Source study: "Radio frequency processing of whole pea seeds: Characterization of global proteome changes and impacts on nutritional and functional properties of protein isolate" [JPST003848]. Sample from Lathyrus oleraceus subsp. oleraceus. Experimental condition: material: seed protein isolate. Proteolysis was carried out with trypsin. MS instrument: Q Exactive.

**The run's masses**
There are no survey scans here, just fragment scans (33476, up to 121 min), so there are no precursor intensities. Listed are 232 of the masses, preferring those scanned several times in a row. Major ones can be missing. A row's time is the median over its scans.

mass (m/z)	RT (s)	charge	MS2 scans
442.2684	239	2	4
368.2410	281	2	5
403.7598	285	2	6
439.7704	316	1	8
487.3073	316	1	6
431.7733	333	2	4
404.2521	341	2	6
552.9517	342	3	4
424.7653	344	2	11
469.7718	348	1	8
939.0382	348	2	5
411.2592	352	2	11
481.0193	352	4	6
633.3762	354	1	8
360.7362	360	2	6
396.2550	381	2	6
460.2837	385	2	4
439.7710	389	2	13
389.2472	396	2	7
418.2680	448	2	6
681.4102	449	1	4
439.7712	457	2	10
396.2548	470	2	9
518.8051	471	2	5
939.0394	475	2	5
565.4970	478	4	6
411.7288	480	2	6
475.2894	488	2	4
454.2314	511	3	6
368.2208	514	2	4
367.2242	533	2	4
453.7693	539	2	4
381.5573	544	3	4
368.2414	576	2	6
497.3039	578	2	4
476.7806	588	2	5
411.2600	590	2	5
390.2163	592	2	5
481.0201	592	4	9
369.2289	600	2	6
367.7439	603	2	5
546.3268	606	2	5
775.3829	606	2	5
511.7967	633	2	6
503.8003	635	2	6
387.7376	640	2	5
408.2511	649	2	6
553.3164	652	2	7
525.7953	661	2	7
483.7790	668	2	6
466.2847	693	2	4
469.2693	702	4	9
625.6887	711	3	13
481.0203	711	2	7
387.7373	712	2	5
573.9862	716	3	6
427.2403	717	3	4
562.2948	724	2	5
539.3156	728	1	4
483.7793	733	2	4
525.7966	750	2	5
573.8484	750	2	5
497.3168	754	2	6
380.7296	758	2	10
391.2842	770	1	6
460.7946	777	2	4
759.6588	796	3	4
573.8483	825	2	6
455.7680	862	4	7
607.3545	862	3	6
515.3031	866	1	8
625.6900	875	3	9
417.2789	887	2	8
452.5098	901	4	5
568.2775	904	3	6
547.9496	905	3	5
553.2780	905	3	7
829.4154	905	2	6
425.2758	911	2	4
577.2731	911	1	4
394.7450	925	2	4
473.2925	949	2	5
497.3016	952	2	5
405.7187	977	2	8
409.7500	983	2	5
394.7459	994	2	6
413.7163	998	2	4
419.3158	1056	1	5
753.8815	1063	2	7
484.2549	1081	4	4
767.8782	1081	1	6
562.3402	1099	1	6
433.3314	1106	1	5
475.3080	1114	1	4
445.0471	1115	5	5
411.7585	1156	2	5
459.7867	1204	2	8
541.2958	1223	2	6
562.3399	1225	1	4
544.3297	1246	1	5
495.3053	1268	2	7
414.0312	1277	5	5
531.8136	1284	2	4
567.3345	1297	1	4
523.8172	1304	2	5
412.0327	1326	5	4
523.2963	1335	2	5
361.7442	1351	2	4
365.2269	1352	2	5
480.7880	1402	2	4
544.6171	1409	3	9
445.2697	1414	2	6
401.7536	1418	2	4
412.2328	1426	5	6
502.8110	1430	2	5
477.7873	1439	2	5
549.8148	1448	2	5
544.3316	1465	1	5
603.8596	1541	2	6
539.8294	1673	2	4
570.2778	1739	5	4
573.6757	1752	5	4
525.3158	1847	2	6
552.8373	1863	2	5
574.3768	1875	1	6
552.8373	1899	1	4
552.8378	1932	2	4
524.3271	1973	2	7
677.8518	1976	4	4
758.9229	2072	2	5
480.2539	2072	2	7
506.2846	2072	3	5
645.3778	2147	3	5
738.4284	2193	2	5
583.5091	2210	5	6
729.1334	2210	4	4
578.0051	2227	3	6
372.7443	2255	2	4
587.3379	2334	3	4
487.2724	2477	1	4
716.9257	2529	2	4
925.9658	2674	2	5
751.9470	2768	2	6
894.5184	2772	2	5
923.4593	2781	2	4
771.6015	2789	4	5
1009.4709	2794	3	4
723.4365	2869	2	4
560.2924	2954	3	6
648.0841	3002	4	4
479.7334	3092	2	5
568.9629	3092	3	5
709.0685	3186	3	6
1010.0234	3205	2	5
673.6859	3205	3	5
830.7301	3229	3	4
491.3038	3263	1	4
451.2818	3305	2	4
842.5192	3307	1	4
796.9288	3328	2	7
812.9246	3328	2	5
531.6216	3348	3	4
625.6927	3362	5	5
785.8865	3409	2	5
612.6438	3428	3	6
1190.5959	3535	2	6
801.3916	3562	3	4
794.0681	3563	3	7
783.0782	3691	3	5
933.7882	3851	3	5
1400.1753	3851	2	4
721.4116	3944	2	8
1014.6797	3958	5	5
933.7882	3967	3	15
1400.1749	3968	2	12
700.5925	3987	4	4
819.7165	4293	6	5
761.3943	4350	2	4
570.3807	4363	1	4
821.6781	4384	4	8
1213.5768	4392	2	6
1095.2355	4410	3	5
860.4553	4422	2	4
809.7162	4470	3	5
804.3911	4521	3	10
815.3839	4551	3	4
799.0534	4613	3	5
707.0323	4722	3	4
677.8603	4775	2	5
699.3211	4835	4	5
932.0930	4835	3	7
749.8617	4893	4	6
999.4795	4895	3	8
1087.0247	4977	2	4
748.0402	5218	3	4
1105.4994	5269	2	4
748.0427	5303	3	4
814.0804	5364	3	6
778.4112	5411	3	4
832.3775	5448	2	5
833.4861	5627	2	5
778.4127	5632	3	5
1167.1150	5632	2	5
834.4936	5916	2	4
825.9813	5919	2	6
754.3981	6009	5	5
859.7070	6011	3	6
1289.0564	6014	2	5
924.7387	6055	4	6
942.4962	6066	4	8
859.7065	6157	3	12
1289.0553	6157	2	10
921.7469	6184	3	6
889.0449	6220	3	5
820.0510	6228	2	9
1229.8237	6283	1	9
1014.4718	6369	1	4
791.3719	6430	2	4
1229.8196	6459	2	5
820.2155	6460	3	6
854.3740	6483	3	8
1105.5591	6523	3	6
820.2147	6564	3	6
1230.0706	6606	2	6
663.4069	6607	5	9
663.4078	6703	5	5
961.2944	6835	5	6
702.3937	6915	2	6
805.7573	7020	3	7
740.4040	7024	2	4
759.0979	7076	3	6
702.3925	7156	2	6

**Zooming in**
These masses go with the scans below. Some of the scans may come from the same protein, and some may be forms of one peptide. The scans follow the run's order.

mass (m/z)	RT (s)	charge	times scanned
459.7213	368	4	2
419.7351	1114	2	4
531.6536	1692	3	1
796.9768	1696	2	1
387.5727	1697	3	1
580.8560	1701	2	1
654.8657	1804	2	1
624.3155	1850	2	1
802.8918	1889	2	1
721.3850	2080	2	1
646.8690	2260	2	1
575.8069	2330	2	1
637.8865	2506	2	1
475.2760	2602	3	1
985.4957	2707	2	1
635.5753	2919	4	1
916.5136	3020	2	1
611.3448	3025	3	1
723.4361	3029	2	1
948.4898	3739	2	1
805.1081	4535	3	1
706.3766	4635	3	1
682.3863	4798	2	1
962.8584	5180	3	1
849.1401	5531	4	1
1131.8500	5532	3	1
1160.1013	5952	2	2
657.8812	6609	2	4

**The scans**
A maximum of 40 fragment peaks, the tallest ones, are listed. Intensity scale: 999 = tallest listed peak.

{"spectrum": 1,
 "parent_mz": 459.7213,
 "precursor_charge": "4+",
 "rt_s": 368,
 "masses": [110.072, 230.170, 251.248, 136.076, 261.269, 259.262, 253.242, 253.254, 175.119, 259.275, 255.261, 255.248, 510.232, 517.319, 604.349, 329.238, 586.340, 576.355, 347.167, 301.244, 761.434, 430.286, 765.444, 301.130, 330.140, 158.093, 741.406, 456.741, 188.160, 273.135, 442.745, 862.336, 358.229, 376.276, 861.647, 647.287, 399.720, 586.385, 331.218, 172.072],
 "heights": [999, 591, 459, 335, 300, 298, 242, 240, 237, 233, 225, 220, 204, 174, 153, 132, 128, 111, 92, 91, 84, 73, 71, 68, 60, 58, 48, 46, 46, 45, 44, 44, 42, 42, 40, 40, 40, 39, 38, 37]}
Match: [TMT6plex]-VTSSHGNNYHYGDR
Estimated confidence: confident
Source protein: GOLD domain-containing protein (KIW84_073491, A0A9D4ZZ32)
Fragment ions: imm. H at 110.072, tag ion at 230.170, imm. Y at 136.076, y1+ at 175.119, y4+ at 510.232, b3+ at 517.319, b4+ at 604.349, b1+ at 329.238, b4-H2O+ at 586.340, a4+ at 576.355, y3+ at 347.167, a1+ at 301.244, b2+ at 430.286, YH internal at 301.130, y3-NH3+ at 330.140, y1-NH3+ at 158.093, b5+ at 741.406, b7++ at 456.741, YH-CO internal at 273.135, y5+ at 647.287, b6++ at 399.720, GN internal at 172.072

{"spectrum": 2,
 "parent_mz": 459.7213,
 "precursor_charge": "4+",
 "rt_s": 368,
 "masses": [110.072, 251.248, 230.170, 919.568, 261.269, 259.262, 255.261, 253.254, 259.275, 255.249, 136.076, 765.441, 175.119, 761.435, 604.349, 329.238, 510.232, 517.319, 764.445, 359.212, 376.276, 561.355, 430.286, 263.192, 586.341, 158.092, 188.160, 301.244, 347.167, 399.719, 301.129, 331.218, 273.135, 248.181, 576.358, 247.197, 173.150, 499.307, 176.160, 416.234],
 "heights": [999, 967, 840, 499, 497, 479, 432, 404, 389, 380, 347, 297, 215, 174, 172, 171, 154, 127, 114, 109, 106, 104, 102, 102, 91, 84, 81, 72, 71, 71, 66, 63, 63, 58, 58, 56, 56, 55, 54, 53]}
Same precursor as scan 1 and at about the same time. Recurring here: that scan's b1+, b2+, b3+, b4+, b6++, y1+, y3+ and y4+.
Match: [TMT6plex]-VTSSHGNNYHYGDR
Estimated confidence: confident
Source protein: GOLD domain-containing protein (KIW84_073491, A0A9D4ZZ32)
Fragment ions: imm. H at 110.072, tag ion at 230.170, imm. Y at 136.076, y1+ at 175.119, b4+ at 604.349, b1+ at 329.238, y4+ at 510.232, b3+ at 517.319, b2+ at 430.286, b4-H2O+ at 586.341, y1-NH3+ at 158.092, a1+ at 301.244, y3+ at 347.167, b6++ at 399.719, a4+ at 576.358, b3-H2O+ at 499.307

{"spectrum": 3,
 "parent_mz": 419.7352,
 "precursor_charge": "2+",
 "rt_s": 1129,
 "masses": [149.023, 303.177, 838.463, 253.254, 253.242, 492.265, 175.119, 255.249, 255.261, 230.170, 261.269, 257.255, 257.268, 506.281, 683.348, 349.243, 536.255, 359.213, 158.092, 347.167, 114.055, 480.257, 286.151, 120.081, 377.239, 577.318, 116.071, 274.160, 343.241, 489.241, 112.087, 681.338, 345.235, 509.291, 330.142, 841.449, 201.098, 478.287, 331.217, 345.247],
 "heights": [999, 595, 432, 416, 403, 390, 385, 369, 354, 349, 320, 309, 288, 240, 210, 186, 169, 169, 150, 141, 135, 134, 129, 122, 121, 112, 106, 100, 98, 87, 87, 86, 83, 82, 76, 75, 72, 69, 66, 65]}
Match: unassigned

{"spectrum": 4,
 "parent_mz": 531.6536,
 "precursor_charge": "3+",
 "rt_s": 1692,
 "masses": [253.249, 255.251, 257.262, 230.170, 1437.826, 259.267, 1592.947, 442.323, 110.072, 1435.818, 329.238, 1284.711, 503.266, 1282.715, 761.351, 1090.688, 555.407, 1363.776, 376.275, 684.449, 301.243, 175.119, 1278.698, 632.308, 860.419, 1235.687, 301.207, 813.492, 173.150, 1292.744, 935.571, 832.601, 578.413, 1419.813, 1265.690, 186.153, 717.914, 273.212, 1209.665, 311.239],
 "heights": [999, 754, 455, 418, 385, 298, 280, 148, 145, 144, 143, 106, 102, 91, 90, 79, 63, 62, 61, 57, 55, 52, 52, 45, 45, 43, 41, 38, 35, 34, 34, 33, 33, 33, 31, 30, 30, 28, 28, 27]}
Match: [TMT6plex]-ASDEEVK[TMT6plex]K[TMT6plex]
Estimated confidence: probable
Source protein: aminopyrimidine aminohydrolase (KIW84_040874, A0A9D4X6M2)
Fragment ions: tag ion at 230.170, prec+ at 1592.947, b3+ at 503.266, b5+ at 761.351, y5+ at 1090.688, y1+ at 376.275, b4+ at 632.308, b6+ at 860.419, b1+ at 301.207, y7+ at 1292.744, y3+ at 832.601, a1+ at 273.212

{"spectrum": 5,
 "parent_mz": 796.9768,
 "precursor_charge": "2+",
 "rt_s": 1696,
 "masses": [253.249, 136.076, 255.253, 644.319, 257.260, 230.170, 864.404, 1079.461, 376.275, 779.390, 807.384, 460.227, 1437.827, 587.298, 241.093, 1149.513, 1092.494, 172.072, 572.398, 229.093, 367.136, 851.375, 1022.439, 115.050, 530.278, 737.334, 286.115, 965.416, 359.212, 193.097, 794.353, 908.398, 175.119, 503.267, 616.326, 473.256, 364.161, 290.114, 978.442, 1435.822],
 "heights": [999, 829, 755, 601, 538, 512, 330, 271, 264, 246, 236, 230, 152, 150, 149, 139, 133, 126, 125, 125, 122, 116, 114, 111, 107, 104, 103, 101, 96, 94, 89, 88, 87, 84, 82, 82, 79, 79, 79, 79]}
Match: [TMT6plex]-ASDEEVK[TMT6plex]K[TMT6plex]
Estimated confidence: probable
Source protein: aminopyrimidine aminohydrolase (KIW84_040874, A0A9D4X6M2)
Fragment ions: tag ion at 230.170, y1+ at 376.275, b3+ at 503.267

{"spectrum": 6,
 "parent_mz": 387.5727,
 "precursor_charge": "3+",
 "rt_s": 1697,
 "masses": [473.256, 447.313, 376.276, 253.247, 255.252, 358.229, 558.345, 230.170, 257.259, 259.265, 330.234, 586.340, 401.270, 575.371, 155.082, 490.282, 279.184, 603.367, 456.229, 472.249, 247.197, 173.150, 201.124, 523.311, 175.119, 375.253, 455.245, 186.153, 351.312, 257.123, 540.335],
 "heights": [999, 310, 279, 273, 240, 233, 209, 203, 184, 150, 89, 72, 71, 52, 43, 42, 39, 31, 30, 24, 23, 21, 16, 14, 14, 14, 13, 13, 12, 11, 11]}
Match: [TMT6plex]-QDAAVAK[TMT6plex]
Estimated confidence: probable
Source protein: Integrase catalytic domain-containing protein (KIW84_062710, A0A9D5A5W9)
Fragment ions: b2+ at 473.256, y2+ at 447.313, y1+ at 376.276, b1+ at 358.229, tag ion at 230.170, a1+ at 330.234, b2-NH3+ at 456.229, b2-H2O+ at 455.245

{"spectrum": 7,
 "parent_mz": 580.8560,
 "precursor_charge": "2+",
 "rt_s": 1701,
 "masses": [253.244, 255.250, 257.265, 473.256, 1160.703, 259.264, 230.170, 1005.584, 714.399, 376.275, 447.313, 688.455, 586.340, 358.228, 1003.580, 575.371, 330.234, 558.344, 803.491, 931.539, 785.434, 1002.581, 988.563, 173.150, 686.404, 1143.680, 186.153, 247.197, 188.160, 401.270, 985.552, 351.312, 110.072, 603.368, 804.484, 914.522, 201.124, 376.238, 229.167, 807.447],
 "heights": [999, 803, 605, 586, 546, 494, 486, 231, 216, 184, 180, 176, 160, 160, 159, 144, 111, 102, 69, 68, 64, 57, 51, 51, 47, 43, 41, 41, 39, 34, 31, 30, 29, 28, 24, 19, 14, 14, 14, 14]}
The same neutral mass as scan 6, at another charge and at about the same time. Recurring here: that scan's b1+, b2+, y1+ and y2+.
Match: [TMT6plex]-QDAAVAK[TMT6plex]
Estimated confidence: probable
Source protein: Integrase catalytic domain-containing protein (KIW84_062710, A0A9D5A5W9)
Fragment ions: b2+ at 473.256, prec+ at 1160.703, tag ion at 230.170, b5+ at 714.399, y1+ at 376.275, y2+ at 447.313, y5+ at 688.455, b1+ at 358.228, a1+ at 330.234, b6+ at 785.434, a5+ at 686.404

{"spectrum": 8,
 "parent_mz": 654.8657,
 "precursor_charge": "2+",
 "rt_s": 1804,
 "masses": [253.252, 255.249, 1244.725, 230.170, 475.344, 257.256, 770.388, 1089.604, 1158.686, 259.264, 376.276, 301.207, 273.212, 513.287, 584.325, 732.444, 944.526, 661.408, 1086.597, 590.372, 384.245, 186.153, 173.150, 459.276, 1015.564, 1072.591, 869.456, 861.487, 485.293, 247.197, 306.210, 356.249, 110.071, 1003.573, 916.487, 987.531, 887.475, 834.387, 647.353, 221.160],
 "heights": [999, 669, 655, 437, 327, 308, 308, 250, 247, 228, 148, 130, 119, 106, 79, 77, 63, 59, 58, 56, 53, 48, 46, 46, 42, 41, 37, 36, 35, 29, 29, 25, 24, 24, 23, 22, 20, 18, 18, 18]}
Match: [TMT6plex]-AM[Oxidation]EAADVK[TMT6plex]
Estimated confidence: confident
Source protein: a variant or close relative of Large ribosomal subunit protein eL14 (P55844)
Fragment ions: tag ion at 230.170, y2+ at 475.344, b6-CH4SO+ at 770.388, y1+ at 376.276, b1+ at 301.207, a1+ at 273.212, b3-CH4SO+ at 513.287, b4-CH4SO+ at 584.325, y5+ at 732.444, y7-CH4SO+ at 944.526, y4+ at 661.408, y3+ at 590.372, b2-CH4SO+ at 384.245, b7-CH4SO+ at 869.456, y6+ at 861.487, b6+ at 834.387

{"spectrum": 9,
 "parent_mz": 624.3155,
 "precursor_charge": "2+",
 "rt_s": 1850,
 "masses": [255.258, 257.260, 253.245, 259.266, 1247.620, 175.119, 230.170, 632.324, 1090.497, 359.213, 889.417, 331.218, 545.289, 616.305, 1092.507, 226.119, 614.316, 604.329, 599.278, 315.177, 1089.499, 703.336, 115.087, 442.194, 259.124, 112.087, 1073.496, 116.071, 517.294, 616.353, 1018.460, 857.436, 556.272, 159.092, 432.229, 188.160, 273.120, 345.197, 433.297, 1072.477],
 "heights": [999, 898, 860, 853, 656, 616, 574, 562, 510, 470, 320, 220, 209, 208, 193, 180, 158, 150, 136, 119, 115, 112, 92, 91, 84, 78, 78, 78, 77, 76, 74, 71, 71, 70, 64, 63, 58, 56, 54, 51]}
Match: [TMT6plex]-EWSPQTDR
Estimated confidence: confident
Source protein: Granule-bound starch synthase 1, chloroplastic/amyloplastic (Q43092)
Fragment ions: prec+ at 1247.620, y1+ at 175.119, tag ion at 230.170, b3+ at 632.324, b1+ at 359.213, y7+ at 889.417, a1+ at 331.218, b2+ at 545.289, y5+ at 616.305, b3-H2O+ at 614.316, a3+ at 604.329, y5-NH3+ at 599.278, y6+ at 703.336, PQTD internal at 442.194, imm. R-NH3 at 112.087, a2+ at 517.294, b5+ at 857.436, imm. W at 159.092, y2-NH3+ at 273.120

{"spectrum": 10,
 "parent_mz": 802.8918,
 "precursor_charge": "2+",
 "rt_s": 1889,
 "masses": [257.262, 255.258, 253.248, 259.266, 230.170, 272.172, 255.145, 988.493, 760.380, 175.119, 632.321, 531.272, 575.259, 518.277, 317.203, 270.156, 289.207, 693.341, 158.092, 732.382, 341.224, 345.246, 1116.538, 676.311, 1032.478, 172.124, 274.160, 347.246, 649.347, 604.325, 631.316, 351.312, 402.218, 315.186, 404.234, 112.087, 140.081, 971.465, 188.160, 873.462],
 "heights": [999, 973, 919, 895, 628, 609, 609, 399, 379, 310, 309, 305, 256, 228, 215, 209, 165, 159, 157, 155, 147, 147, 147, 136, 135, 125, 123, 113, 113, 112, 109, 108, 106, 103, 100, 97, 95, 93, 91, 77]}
Match: not identified

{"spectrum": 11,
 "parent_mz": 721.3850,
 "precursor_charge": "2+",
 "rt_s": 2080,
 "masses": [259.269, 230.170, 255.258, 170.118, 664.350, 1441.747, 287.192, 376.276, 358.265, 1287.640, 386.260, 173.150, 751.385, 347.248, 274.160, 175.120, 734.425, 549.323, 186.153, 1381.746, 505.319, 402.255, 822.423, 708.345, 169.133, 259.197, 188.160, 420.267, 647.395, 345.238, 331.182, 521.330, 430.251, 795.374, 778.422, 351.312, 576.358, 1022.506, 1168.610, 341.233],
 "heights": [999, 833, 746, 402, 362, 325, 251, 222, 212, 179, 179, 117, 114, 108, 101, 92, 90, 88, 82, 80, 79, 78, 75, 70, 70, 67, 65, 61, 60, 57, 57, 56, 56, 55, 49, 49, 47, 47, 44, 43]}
Match: [TMT6plex]-EAYQTDEK[TMT6plex]
Estimated confidence: likely
Source protein: Glutathione S-transferase TCHQD (KIW84_052570, A0A9D4WMZ7), if the peptide is right
Fragment ions: tag ion at 230.170, y1+ at 376.276, y1-H2O+ at 358.265, y2+ at 505.319, a2+ at 402.255, b5+ at 822.423, b2+ at 430.251

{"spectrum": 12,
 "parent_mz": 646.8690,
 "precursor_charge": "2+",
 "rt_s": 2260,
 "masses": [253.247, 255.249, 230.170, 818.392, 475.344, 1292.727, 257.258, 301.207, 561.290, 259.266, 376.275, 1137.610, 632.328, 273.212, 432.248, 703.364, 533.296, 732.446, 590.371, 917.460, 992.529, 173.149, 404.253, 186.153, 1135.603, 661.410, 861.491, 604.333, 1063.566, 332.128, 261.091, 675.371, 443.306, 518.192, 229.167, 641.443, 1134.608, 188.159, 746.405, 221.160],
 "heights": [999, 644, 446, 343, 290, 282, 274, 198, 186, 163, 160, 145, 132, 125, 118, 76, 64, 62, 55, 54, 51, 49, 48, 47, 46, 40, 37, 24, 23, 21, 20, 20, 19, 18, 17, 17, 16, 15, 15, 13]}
Relative to scan 8, the neutral mass is about 15.99 Da lighter. Recurring here: that scan's b1+, y1+, y2+, y3+, y4+, y5+ and y6+. Shifted by that mass: that scan's b6+ to 818.392.
Match: [TMT6plex]-AMEAADVK[TMT6plex]
Estimated confidence: confident
Source protein: a variant or close relative of Large ribosomal subunit protein eL14 (P55844)
Fragment ions: tag ion at 230.170, b6+ at 818.392, y2+ at 475.344, prec+ at 1292.727, b1+ at 301.207, b3+ at 561.290, y1+ at 376.275, b4+ at 632.328, a1+ at 273.212, b2+ at 432.248, b5+ at 703.364, a3+ at 533.296, y5+ at 732.446, y3+ at 590.371, b7+ at 917.460, y7+ at 992.529, a2+ at 404.253, y4+ at 661.410, y6+ at 861.491, a4+ at 604.333, MEA internal at 332.128, a5+ at 675.371

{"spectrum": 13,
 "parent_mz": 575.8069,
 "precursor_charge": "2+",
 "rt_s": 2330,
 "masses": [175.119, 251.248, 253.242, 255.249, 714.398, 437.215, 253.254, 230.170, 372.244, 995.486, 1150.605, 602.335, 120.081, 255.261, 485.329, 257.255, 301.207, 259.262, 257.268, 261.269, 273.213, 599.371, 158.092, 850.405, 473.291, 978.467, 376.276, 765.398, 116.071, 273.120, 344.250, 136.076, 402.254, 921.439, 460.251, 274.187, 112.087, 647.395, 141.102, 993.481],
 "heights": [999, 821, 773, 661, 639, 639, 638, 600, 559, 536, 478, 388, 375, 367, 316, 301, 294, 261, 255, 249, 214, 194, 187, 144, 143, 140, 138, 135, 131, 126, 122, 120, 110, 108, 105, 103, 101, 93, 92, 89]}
Match: [TMT6plex]-AALNDFDR
Estimated confidence: confident
Source protein: Large ribosomal subunit protein eL14 (P55844)
Fragment ions: y1+ at 175.119, b5+ at 714.398, y3+ at 437.215, tag ion at 230.170, b2+ at 372.244, prec+ at 1150.605, imm. F at 120.081, b3+ at 485.329, b1+ at 301.207, a1+ at 273.213, b4+ at 599.371, y1-NH3+ at 158.092, y7+ at 850.405, y2-NH3+ at 273.120, a2+ at 344.250, imm. R-NH3 at 112.087

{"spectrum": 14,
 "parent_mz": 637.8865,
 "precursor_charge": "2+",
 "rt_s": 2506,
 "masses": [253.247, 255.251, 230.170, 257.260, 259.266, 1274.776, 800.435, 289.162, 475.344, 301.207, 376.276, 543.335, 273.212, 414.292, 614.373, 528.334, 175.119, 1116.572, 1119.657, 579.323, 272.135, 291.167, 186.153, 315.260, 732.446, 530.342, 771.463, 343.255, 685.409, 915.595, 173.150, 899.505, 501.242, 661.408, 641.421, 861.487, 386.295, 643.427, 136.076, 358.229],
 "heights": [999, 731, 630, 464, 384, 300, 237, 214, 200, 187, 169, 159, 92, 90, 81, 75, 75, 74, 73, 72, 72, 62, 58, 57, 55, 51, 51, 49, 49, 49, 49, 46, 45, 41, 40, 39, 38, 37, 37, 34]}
Match: [TMT6plex]-ALEAADVK[TMT6plex]
Estimated confidence: probable
Source protein: Large ribosomal subunit protein eL14 (P55844)
Fragment ions: tag ion at 230.170, prec+ at 1274.776, b6+ at 800.435, y2+ at 475.344, b1+ at 301.207, y1+ at 376.276, b3+ at 543.335, a1+ at 273.212, b2+ at 414.292, b4+ at 614.373, y5+ at 732.446, b5+ at 685.409, b7+ at 899.505, y4+ at 661.408, y6+ at 861.487, a2+ at 386.295

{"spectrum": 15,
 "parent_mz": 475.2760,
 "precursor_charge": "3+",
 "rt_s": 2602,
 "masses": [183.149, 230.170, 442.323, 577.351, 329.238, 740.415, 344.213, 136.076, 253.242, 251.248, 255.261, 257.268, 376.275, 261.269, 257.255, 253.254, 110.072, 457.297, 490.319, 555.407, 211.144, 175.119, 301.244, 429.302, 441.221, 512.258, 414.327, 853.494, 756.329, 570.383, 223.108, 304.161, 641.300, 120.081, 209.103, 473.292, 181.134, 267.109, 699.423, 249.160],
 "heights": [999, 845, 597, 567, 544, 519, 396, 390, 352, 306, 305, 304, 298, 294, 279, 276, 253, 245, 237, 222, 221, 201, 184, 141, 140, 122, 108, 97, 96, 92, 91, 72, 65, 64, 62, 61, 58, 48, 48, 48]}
Match: [TMT6plex]-VIILDEAHER
Estimated confidence: probable
Close rivals: [TMT6plex]-VLILDEAHER (unlikely)
The sequence fits with Ile and with Leu.
Source protein: RNA helicase (KIW84_064376, A0A9D4WA30)
Fragment ions (best match): tag ion at 230.170, b2+ at 442.323, b1+ at 329.238, imm. H at 110.072, b3+ at 555.407, y1+ at 175.119, a1+ at 301.244, y3+ at 441.221, y4+ at 512.258, a2+ at 414.327, y6+ at 756.329, y2+ at 304.161, y5+ at 641.300

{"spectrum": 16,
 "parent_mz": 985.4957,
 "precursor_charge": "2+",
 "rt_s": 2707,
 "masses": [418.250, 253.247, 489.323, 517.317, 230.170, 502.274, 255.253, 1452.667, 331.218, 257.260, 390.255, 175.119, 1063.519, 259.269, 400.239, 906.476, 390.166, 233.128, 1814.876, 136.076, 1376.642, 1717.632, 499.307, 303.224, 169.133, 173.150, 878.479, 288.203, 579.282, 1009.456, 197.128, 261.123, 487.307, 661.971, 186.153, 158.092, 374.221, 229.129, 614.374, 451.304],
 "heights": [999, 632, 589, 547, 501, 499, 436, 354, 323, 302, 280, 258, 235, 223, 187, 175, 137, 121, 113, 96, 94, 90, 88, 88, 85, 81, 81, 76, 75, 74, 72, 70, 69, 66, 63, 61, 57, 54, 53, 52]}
Match: [TMT6plex]-TSVPYEPVYSDQQAR isolated at M+1
Estimated confidence: confident
Source protein: 3-isopropylmalate dehydratase large subunit (KIW84_063459, A0A9D4W7R0)
Fragment ions: b2+ at 418.250, a3+ at 489.323, b3+ at 517.317, tag ion at 230.170, y4+ at 502.274, y12+ at 1452.667, b1+ at 331.218, a2+ at 390.255, y1+ at 175.119, y9+ at 1063.519, b2-H2O+ at 400.239, b6+ at 906.476, PYE internal at 390.166, PY-CO internal at 233.128, imm. Y at 136.076, b3-H2O+ at 499.307, a1+ at 303.224, VP-CO internal at 169.133, a6+ at 878.479, VP internal at 197.128, PY internal at 261.123, y1-NH3+ at 158.092, y2-NH3+ at 229.129, b4+ at 614.374

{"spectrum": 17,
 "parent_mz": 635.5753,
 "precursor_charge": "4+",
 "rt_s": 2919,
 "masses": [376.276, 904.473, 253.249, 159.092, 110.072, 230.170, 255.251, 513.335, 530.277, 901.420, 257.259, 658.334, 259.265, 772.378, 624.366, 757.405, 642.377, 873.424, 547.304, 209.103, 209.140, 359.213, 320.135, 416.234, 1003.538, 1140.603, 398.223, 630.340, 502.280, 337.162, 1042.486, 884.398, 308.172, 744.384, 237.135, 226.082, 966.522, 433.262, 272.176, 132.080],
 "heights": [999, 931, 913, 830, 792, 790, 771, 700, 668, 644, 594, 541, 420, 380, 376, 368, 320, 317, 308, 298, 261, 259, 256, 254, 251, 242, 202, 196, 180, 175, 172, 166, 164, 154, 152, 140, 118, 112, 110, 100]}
Match: [TMT6plex]-EGNQNEWIQAHVFDEHK[TMT6plex]
Estimated confidence: confident
Source protein: Protein transport protein S13 B (KIW84_020346, A0A9D5B7R5)
Fragment ions: y1+ at 376.276, y5+ at 904.473, imm. W at 159.092, imm. H at 110.072, tag ion at 230.170, y2+ at 513.335, b3+ at 530.277, b6+ at 901.420, b4+ at 658.334, b5+ at 772.378, y3-H2O+ at 624.366, y4+ at 757.405, y3+ at 642.377, a6+ at 873.424, AH internal at 209.103, HV-CO internal at 209.140, b1+ at 359.213, b2+ at 416.234, y6+ at 1003.538, y7+ at 1140.603, b2-H2O+ at 398.223, a4+ at 630.340, y6++ at 502.280, QAH internal at 337.162, b6-NH3+ at 884.398, AHV internal at 308.172, a5+ at 744.384, HV internal at 237.135

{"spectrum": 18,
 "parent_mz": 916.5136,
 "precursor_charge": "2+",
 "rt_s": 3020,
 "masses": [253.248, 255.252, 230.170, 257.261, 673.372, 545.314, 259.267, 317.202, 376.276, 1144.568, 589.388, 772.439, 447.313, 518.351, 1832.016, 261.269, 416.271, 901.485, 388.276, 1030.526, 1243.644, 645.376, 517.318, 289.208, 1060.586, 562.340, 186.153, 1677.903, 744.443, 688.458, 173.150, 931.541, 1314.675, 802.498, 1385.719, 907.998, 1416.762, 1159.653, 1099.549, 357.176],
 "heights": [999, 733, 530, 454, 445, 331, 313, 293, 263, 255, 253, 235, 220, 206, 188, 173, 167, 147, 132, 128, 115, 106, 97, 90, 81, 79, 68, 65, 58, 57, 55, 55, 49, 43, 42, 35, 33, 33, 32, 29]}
Match: [TMT6plex]-SVEQVEENVAAAK[TMT6plex]
Estimated confidence: confident
Source protein: NADP-dependent oxidoreductase domain-containing protein (KIW84_072694, A0A9D4ZWC9)
Fragment ions: tag ion at 230.170, b4+ at 673.372, b3+ at 545.314, b1+ at 317.202, y1+ at 376.276, b8+ at 1144.568, y4+ at 589.388, b5+ at 772.439, y2+ at 447.313, y3+ at 518.351, prec+ at 1832.016, b2+ at 416.271, b6+ at 901.485, a2+ at 388.276, b7+ at 1030.526, b9+ at 1243.644, a4+ at 645.376, a3+ at 517.318, a1+ at 289.208, y8+ at 1060.586, a5+ at 744.443, y5+ at 688.458, y7+ at 931.541, b10+ at 1314.675, y6+ at 802.498, b11+ at 1385.719, prec-NH3++ at 907.998, y11+ at 1416.762, y9+ at 1159.653, VEQ internal at 357.176

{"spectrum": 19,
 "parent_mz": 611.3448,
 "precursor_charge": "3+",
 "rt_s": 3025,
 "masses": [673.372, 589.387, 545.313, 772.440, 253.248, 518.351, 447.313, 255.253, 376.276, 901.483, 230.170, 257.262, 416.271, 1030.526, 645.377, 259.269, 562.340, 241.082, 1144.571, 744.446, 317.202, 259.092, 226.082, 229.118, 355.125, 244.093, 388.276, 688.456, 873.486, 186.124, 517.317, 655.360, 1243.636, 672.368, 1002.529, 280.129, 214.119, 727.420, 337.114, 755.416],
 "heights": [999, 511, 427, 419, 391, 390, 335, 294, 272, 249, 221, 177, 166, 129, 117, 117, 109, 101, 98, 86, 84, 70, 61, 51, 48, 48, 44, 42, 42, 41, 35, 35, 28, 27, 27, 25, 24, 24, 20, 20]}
The same neutral mass as scan 18, at another charge and at about the same time. Recurring here: that scan's b7+, b8+, b9+, y1+, y2+, y3+, y4+ and y5+.
Match: [TMT6plex]-SVEQVEENVAAAK[TMT6plex]
Estimated confidence: confident
Source protein: NADP-dependent oxidoreductase domain-containing protein (KIW84_072694, A0A9D4ZWC9)
Fragment ions: b4+ at 673.372, y4+ at 589.387, b3+ at 545.313, b5+ at 772.440, y3+ at 518.351, y2+ at 447.313, y1+ at 376.276, b6+ at 901.483, tag ion at 230.170, b2+ at 416.271, b7+ at 1030.526, a4+ at 645.377, EE-H2O internal at 241.082, b8+ at 1144.571, a5+ at 744.446, b1+ at 317.202, EE internal at 259.092, EN-H2O internal at 226.082, VE internal at 229.118, EN internal at 244.093, a2+ at 388.276, y5+ at 688.456, a6+ at 873.486, NV-CO internal at 186.124, a3+ at 517.317, b4-H2O+ at 655.360, b9+ at 1243.636, a7+ at 1002.529, NV internal at 214.119, b5-NH3+ at 755.416

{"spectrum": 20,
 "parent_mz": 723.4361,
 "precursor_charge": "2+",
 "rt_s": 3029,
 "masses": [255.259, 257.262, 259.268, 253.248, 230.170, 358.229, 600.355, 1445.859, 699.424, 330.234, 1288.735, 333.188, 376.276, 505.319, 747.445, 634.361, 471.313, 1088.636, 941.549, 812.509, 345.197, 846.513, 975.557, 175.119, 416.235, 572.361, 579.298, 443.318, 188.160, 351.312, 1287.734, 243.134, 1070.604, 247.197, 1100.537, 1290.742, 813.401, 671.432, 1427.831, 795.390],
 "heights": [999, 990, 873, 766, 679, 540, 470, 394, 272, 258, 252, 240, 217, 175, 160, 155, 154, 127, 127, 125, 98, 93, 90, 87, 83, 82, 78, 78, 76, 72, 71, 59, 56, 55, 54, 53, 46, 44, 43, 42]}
Match: [TMT6plex]-QIEVLEEK[TMT6plex]
Estimated confidence: confident
Source protein: Granule-bound starch synthase 1, chloroplastic/amyloplastic (Q43092)
Fragment ions: tag ion at 230.170, b1+ at 358.229, b3+ at 600.355, prec+ at 1445.859, b4+ at 699.424, a1+ at 330.234, y1+ at 376.276, y2+ at 505.319, y4+ at 747.445, y3+ at 634.361, b2+ at 471.313, y7+ at 1088.636, b6+ at 941.549, b5+ at 812.509, y5+ at 846.513, y6+ at 975.557, a3+ at 572.361, a2+ at 443.318, a4+ at 671.432
Looks chimeric with: [TMT6plex]-DAYFSAIDGTR, 2+, precursor 722.87. Ions: y1+ at 175.119, y3+ at 333.188, b2+ at 416.235, b3+ at 579.298, b5+ at 813.401, y10+ at 1100.537

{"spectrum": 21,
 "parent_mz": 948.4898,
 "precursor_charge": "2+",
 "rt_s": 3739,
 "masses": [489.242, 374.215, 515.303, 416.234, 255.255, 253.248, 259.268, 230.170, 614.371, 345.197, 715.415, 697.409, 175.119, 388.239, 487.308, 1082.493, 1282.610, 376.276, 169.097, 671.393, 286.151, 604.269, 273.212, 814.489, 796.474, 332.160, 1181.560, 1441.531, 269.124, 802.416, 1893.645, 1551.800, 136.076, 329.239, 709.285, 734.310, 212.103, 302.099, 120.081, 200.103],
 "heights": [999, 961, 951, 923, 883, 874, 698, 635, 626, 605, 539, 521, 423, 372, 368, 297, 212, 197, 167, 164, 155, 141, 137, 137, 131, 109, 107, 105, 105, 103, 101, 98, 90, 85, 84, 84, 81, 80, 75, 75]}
Match: [TMT6plex]-DAVVTAPVYFDDAQR
Estimated confidence: confident
Source protein: Helicase ATP-binding domain-containing protein (KIW84_052212, A0A9D4WPQ5)
Fragment ions: y4+ at 489.242, y3+ at 374.215, b3+ at 515.303, b2+ at 416.234, tag ion at 230.170, b4+ at 614.371, b1+ at 345.197, b5+ at 715.415, b5-H2O+ at 697.409, y1+ at 175.119, a2+ at 388.239, a3+ at 487.308, y11+ at 1282.610, AP internal at 169.097, y2-NH3+ at 286.151, y5+ at 604.269, y10+ at 1181.560, imm. Y at 136.076, y6-NH3+ at 734.310, DDA internal at 302.099, imm. F at 120.081, AQ internal at 200.103

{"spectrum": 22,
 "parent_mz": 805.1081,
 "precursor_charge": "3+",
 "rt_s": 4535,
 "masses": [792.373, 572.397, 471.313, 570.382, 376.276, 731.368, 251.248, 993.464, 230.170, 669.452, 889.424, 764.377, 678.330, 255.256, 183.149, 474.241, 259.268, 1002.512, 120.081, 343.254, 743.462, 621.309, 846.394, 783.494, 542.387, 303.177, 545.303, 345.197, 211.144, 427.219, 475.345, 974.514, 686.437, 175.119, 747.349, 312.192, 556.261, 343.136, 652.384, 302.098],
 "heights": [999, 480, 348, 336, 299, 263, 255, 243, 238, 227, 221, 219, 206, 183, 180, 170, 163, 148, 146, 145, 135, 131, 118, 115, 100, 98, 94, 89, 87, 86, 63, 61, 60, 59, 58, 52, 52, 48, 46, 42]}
Match: [TMT6plex]-DEFGNPIPLTDELGNPVK[TMT6plex]
Estimated confidence: confident
Source protein: Dehydrin (KIW84_050148, A0A9D4WGN3)
Fragment ions: b5+ at 792.373, y3+ at 572.397, y1+ at 376.276, tag ion at 230.170, b6+ at 889.424, a5+ at 764.377, b4+ at 678.330, PI-CO internal at 183.149, b2+ at 474.241, b7+ at 1002.512, imm. F at 120.081, y5+ at 743.462, b3+ at 621.309, b1+ at 345.197, PI internal at 211.144, PLTD internal at 427.219, y2+ at 475.345, a7+ at 974.514, y4+ at 686.437, PLT internal at 312.192, PLTDE internal at 556.261

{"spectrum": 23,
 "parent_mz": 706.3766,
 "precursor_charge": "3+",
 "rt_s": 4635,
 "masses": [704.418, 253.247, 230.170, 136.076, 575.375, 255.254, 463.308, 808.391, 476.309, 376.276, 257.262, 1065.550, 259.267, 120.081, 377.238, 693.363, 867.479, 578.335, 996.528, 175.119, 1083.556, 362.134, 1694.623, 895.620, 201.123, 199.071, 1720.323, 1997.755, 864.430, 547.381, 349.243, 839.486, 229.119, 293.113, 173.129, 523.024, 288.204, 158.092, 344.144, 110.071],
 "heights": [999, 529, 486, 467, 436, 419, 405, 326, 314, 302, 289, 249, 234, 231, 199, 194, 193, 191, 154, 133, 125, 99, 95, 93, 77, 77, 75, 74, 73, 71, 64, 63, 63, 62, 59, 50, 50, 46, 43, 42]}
Match: [TMT6plex]-FVVEYESLLDDDSK[TMT6plex]
Estimated confidence: confident
Source protein: Agenet domain-containing protein (KIW84_064185, A0A9D4WD99)
Fragment ions: b4+ at 704.418, tag ion at 230.170, imm. Y at 136.076, b3+ at 575.375, y2+ at 463.308, y5+ at 808.391, b2+ at 476.309, y1+ at 376.276, b7-H2O+ at 1065.550, imm. F at 120.081, b1+ at 377.238, y4+ at 693.363, b5+ at 867.479, y3+ at 578.335, b6+ at 996.528, b7+ at 1083.556, SL internal at 201.123, a3+ at 547.381, a1+ at 349.243, a5+ at 839.486, VE internal at 229.119, EY internal at 293.113, SL-CO internal at 173.129, LDD internal at 344.144

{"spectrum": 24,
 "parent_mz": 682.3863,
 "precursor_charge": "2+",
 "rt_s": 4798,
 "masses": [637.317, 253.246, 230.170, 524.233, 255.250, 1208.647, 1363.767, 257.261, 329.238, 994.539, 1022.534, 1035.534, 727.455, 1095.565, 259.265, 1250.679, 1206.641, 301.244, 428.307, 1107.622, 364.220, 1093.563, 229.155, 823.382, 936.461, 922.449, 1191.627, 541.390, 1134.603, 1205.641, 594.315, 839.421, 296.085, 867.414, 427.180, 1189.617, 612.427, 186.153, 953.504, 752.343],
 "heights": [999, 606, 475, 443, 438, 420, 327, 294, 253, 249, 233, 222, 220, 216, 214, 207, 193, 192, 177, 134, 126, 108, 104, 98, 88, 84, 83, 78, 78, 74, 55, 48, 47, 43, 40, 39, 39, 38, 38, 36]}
Match: [TMT6plex]-VVIADSGELPL and a sodium ion in place of a proton (+21.982 Da), position not fixed by the fragments
Estimated confidence: probable
Source protein: Peptidyl-prolyl cis-trans isomerase (KIW84_054515, A0A9D4WVJ0)
Fragment ions: y6+ at 637.317, tag ion at 230.170, prec+ at 1363.767, b1+ at 329.238, a8+ at 994.539, b8+ at 1022.534, y10+ at 1035.534, b5+ at 727.455, a1+ at 301.244, b2+ at 428.307, y2+ at 229.155, y8+ at 823.382, y9+ at 936.461, b3+ at 541.390, SGE[Cation:Na] internal at 296.085, b4+ at 612.427, y7+ at 752.343

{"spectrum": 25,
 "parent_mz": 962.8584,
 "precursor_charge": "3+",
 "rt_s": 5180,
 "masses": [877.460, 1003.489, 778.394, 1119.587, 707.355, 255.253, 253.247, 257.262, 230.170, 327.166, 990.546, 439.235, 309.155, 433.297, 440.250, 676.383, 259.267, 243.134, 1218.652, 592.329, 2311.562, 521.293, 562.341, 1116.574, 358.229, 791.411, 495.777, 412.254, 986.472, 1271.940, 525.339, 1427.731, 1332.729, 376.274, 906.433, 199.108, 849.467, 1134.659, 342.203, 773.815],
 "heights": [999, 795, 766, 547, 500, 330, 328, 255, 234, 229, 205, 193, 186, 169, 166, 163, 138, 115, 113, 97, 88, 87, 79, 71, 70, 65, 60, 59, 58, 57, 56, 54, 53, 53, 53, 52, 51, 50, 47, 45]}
Match: [TMT6plex]-QYADAVIEVLPTQLIPDDNEGK[TMT6plex]
Estimated confidence: confident
Source protein: Phosphoribulokinase (KIW84_024088, A0A9D4YIG8)
Fragment ions: b6+ at 877.460, y7+ at 1003.489, b5+ at 778.394, b8+ at 1119.587, b4+ at 707.355, tag ion at 230.170, PTQ internal at 327.166, b7+ at 990.546, PTQ-H2O internal at 309.155, y2+ at 433.297, LPTQ internal at 440.250, y4+ at 676.383, IE internal at 243.134, b9+ at 1218.652, b3+ at 592.329, b2+ at 521.293, y3+ at 562.341, y8+ at 1116.574, b1+ at 358.229, y5+ at 791.411, y7-NH3+ at 986.472, y1+ at 376.274, y6+ at 906.433, PT internal at 199.108, a6+ at 849.467, VIE internal at 342.203

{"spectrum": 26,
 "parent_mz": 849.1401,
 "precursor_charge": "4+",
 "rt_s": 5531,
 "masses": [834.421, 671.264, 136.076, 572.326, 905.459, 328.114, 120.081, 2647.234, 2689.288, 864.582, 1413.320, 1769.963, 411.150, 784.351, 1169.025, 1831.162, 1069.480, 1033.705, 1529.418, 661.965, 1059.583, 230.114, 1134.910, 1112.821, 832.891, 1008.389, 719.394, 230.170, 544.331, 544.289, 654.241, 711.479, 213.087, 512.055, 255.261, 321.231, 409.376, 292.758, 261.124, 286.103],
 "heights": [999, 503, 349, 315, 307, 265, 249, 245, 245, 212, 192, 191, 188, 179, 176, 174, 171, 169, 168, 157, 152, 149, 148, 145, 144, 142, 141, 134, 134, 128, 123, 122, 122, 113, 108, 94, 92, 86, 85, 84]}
Match: [+229.1629]-ENVFDAPDDTYILDSAEEAGVELPYSC[+45.9877]R
Estimated confidence: probable
Source protein: Ferredoxin (KIW84_066201, A0A9D5A8B9)
Fragment ions: b5+ at 834.421, y5+ at 671.264, imm. Y at 136.076, b3+ at 572.326, b6+ at 905.459, PDD internal at 328.114, imm. F at 120.081, y3+ at 411.150, y6+ at 784.351, y9+ at 1069.480, b4+ at 719.394, tag ion at 230.170, a3+ at 544.331, y5-NH3+ at 654.241, PD internal at 213.087, PY internal at 261.124

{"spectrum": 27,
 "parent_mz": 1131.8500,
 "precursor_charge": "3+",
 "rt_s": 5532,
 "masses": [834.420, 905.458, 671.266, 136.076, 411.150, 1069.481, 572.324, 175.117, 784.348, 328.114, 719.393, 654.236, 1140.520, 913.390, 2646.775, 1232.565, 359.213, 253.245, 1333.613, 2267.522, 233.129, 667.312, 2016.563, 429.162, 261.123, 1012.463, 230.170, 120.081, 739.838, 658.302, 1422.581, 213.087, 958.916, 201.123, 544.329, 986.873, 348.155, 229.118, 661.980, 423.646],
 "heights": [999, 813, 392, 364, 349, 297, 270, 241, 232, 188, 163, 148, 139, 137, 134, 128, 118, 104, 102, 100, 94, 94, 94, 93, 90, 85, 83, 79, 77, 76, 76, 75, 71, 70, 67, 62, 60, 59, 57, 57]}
Same neutral mass as scan 26, at another charge and at about the same time. The peaks in common include scan 26's b3+, b4+, b5+, b6+, y3+, y5+, y6+ and y9+.
Match: [+229.1629]-ENVFDAPDDTYILDSAEEAGVELPYSC[+45.9877]R
Estimated confidence: probable
Source protein: Ferredoxin (KIW84_066201, A0A9D5A8B9)
Fragment ions: b5+ at 834.420, b6+ at 905.458, y5+ at 671.266, imm. Y at 136.076, y3+ at 411.150, y9+ at 1069.481, b3+ at 572.324, y1+ at 175.117, y6+ at 784.348, PDD internal at 328.114, b4+ at 719.393, y5-NH3+ at 654.236, y10+ at 1140.520, y7+ at 913.390, b9+ at 1232.565, b1+ at 359.213, b10+ at 1333.613, PY-CO internal at 233.129, PDDT internal at 429.162, PY internal at 261.123, y8+ at 1012.463, tag ion at 230.170, imm. F at 120.081, PD internal at 213.087, LD-CO internal at 201.123, a3+ at 544.329, PYS internal at 348.155, LD internal at 229.118

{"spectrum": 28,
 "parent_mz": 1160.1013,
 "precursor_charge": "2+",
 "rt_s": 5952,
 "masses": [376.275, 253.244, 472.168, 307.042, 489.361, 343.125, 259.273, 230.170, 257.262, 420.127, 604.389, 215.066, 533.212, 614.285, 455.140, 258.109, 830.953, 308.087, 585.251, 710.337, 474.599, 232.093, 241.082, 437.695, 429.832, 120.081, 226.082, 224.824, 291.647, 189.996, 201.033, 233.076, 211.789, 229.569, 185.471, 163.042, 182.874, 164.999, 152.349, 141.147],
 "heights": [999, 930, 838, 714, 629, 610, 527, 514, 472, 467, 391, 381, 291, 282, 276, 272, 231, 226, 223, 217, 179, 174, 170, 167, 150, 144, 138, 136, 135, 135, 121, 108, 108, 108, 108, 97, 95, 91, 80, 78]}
Match: unknown

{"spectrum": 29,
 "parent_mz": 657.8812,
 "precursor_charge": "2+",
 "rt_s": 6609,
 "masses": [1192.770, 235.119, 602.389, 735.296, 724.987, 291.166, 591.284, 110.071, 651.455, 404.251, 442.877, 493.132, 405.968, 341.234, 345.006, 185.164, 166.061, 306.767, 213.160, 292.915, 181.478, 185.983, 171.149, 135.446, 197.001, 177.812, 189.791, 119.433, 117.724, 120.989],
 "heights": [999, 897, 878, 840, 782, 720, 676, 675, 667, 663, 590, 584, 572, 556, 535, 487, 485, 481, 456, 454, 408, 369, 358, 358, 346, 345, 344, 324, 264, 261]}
Match: no confident match

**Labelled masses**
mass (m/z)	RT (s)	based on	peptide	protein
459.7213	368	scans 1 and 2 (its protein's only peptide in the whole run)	[TMT6plex]-VTSSHGNNYHYGDR	GOLD domain-containing protein (A0A9D4ZZ32) (rests on one peptide)
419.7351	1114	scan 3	no label	-
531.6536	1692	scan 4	[TMT6plex]-ASDEEVK[TMT6plex]K[TMT6plex]	aminopyrimidine aminohydrolase (A0A9D4X6M2)
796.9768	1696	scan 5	[TMT6plex]-ASDEEVK[TMT6plex]K[TMT6plex]	aminopyrimidine aminohydrolase (A0A9D4X6M2)
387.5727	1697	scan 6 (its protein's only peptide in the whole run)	[TMT6plex]-QDAAVAK[TMT6plex]	Integrase catalytic domain-containing protein (A0A9D5A5W9) (rests on one peptide)
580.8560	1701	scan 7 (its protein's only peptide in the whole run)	[TMT6plex]-QDAAVAK[TMT6plex]	Integrase catalytic domain-containing protein (A0A9D5A5W9) (rests on one peptide)
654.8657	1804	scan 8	[TMT6plex]-AM[Oxidation]EAADVK[TMT6plex]	a variant or close relative of Large ribosomal subunit protein eL14 (P55844)
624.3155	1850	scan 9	[TMT6plex]-EWSPQTDR	Granule-bound starch synthase 1, chloroplastic/amyloplastic (Q43092)
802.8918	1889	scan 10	no label	-
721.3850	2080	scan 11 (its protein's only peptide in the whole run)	[TMT6plex]-EAYQTDEK[TMT6plex] (uncertain)	Glutathione S-transferase TCHQD (A0A9D4WMZ7), if the peptide is right (rests on one peptide)
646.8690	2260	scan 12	[TMT6plex]-AMEAADVK[TMT6plex]	a variant or close relative of Large ribosomal subunit protein eL14 (P55844)
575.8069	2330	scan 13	[TMT6plex]-AALNDFDR	Large ribosomal subunit protein eL14 (P55844)
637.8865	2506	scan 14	[TMT6plex]-ALEAADVK[TMT6plex]	Large ribosomal subunit protein eL14 (P55844)
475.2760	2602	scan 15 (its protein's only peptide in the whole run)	[TMT6plex]-VIILDEAHER	RNA helicase (A0A9D4WA30) (rests on one peptide)
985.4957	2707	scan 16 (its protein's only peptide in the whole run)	[TMT6plex]-TSVPYEPVYSDQQAR isolated at M+1	3-isopropylmalate dehydratase large subunit (A0A9D4W7R0) (rests on one peptide)
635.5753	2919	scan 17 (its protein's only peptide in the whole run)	[TMT6plex]-EGNQNEWIQAHVFDEHK[TMT6plex]	Protein transport protein S13 B (A0A9D5B7R5) (rests on one peptide)
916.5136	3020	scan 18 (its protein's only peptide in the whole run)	[TMT6plex]-SVEQVEENVAAAK[TMT6plex]	NADP-dependent oxidoreductase domain-containing protein (A0A9D4ZWC9) (rests on one peptide)
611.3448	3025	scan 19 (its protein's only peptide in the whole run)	[TMT6plex]-SVEQVEENVAAAK[TMT6plex]	NADP-dependent oxidoreductase domain-containing protein (A0A9D4ZWC9) (rests on one peptide)
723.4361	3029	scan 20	[TMT6plex]-QIEVLEEK[TMT6plex]	Granule-bound starch synthase 1, chloroplastic/amyloplastic (Q43092)
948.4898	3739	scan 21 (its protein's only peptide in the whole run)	[TMT6plex]-DAVVTAPVYFDDAQR	Helicase ATP-binding domain-containing protein (A0A9D4WPQ5) (rests on one peptide)
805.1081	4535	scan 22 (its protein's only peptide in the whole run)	[TMT6plex]-DEFGNPIPLTDELGNPVK[TMT6plex]	Dehydrin (A0A9D4WGN3) (rests on one peptide)
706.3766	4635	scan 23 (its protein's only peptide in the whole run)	[TMT6plex]-FVVEYESLLDDDSK[TMT6plex]	Agenet domain-containing protein (A0A9D4WD99) (rests on one peptide)
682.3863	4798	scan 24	[TMT6plex]-VVIADSGELPL with a sodium ion in place of a proton (+21.982 Da); the site is not settled	Peptidyl-prolyl cis-trans isomerase (A0A9D4WVJ0)
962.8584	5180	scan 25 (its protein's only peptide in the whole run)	[TMT6plex]-QYADAVIEVLPTQLIPDDNEGK[TMT6plex]	Phosphoribulokinase (A0A9D4YIG8) (rests on one peptide)
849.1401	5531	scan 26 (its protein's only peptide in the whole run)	[+229.1629]-ENVFDAPDDTYILDSAEEAGVELPYSC[+45.9877]R	Ferredoxin (A0A9D5A8B9) (rests on one peptide)
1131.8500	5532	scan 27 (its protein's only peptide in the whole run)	[+229.1629]-ENVFDAPDDTYILDSAEEAGVELPYSC[+45.9877]R	Ferredoxin (A0A9D5A8B9) (rests on one peptide)
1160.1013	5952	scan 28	no label	-
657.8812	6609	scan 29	no label	-

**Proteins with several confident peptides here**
- Scans 8, 12, 13 and 14: 3 peptides of Large ribosomal subunit protein eL14 (P55844) or of its close relatives.
- Scans 9 and 20: 2 peptides of Granule-bound starch synthase 1, chloroplastic/amyloplastic (Q43092). These scans cover residues 353-360 and 439-446 of its 603 residues.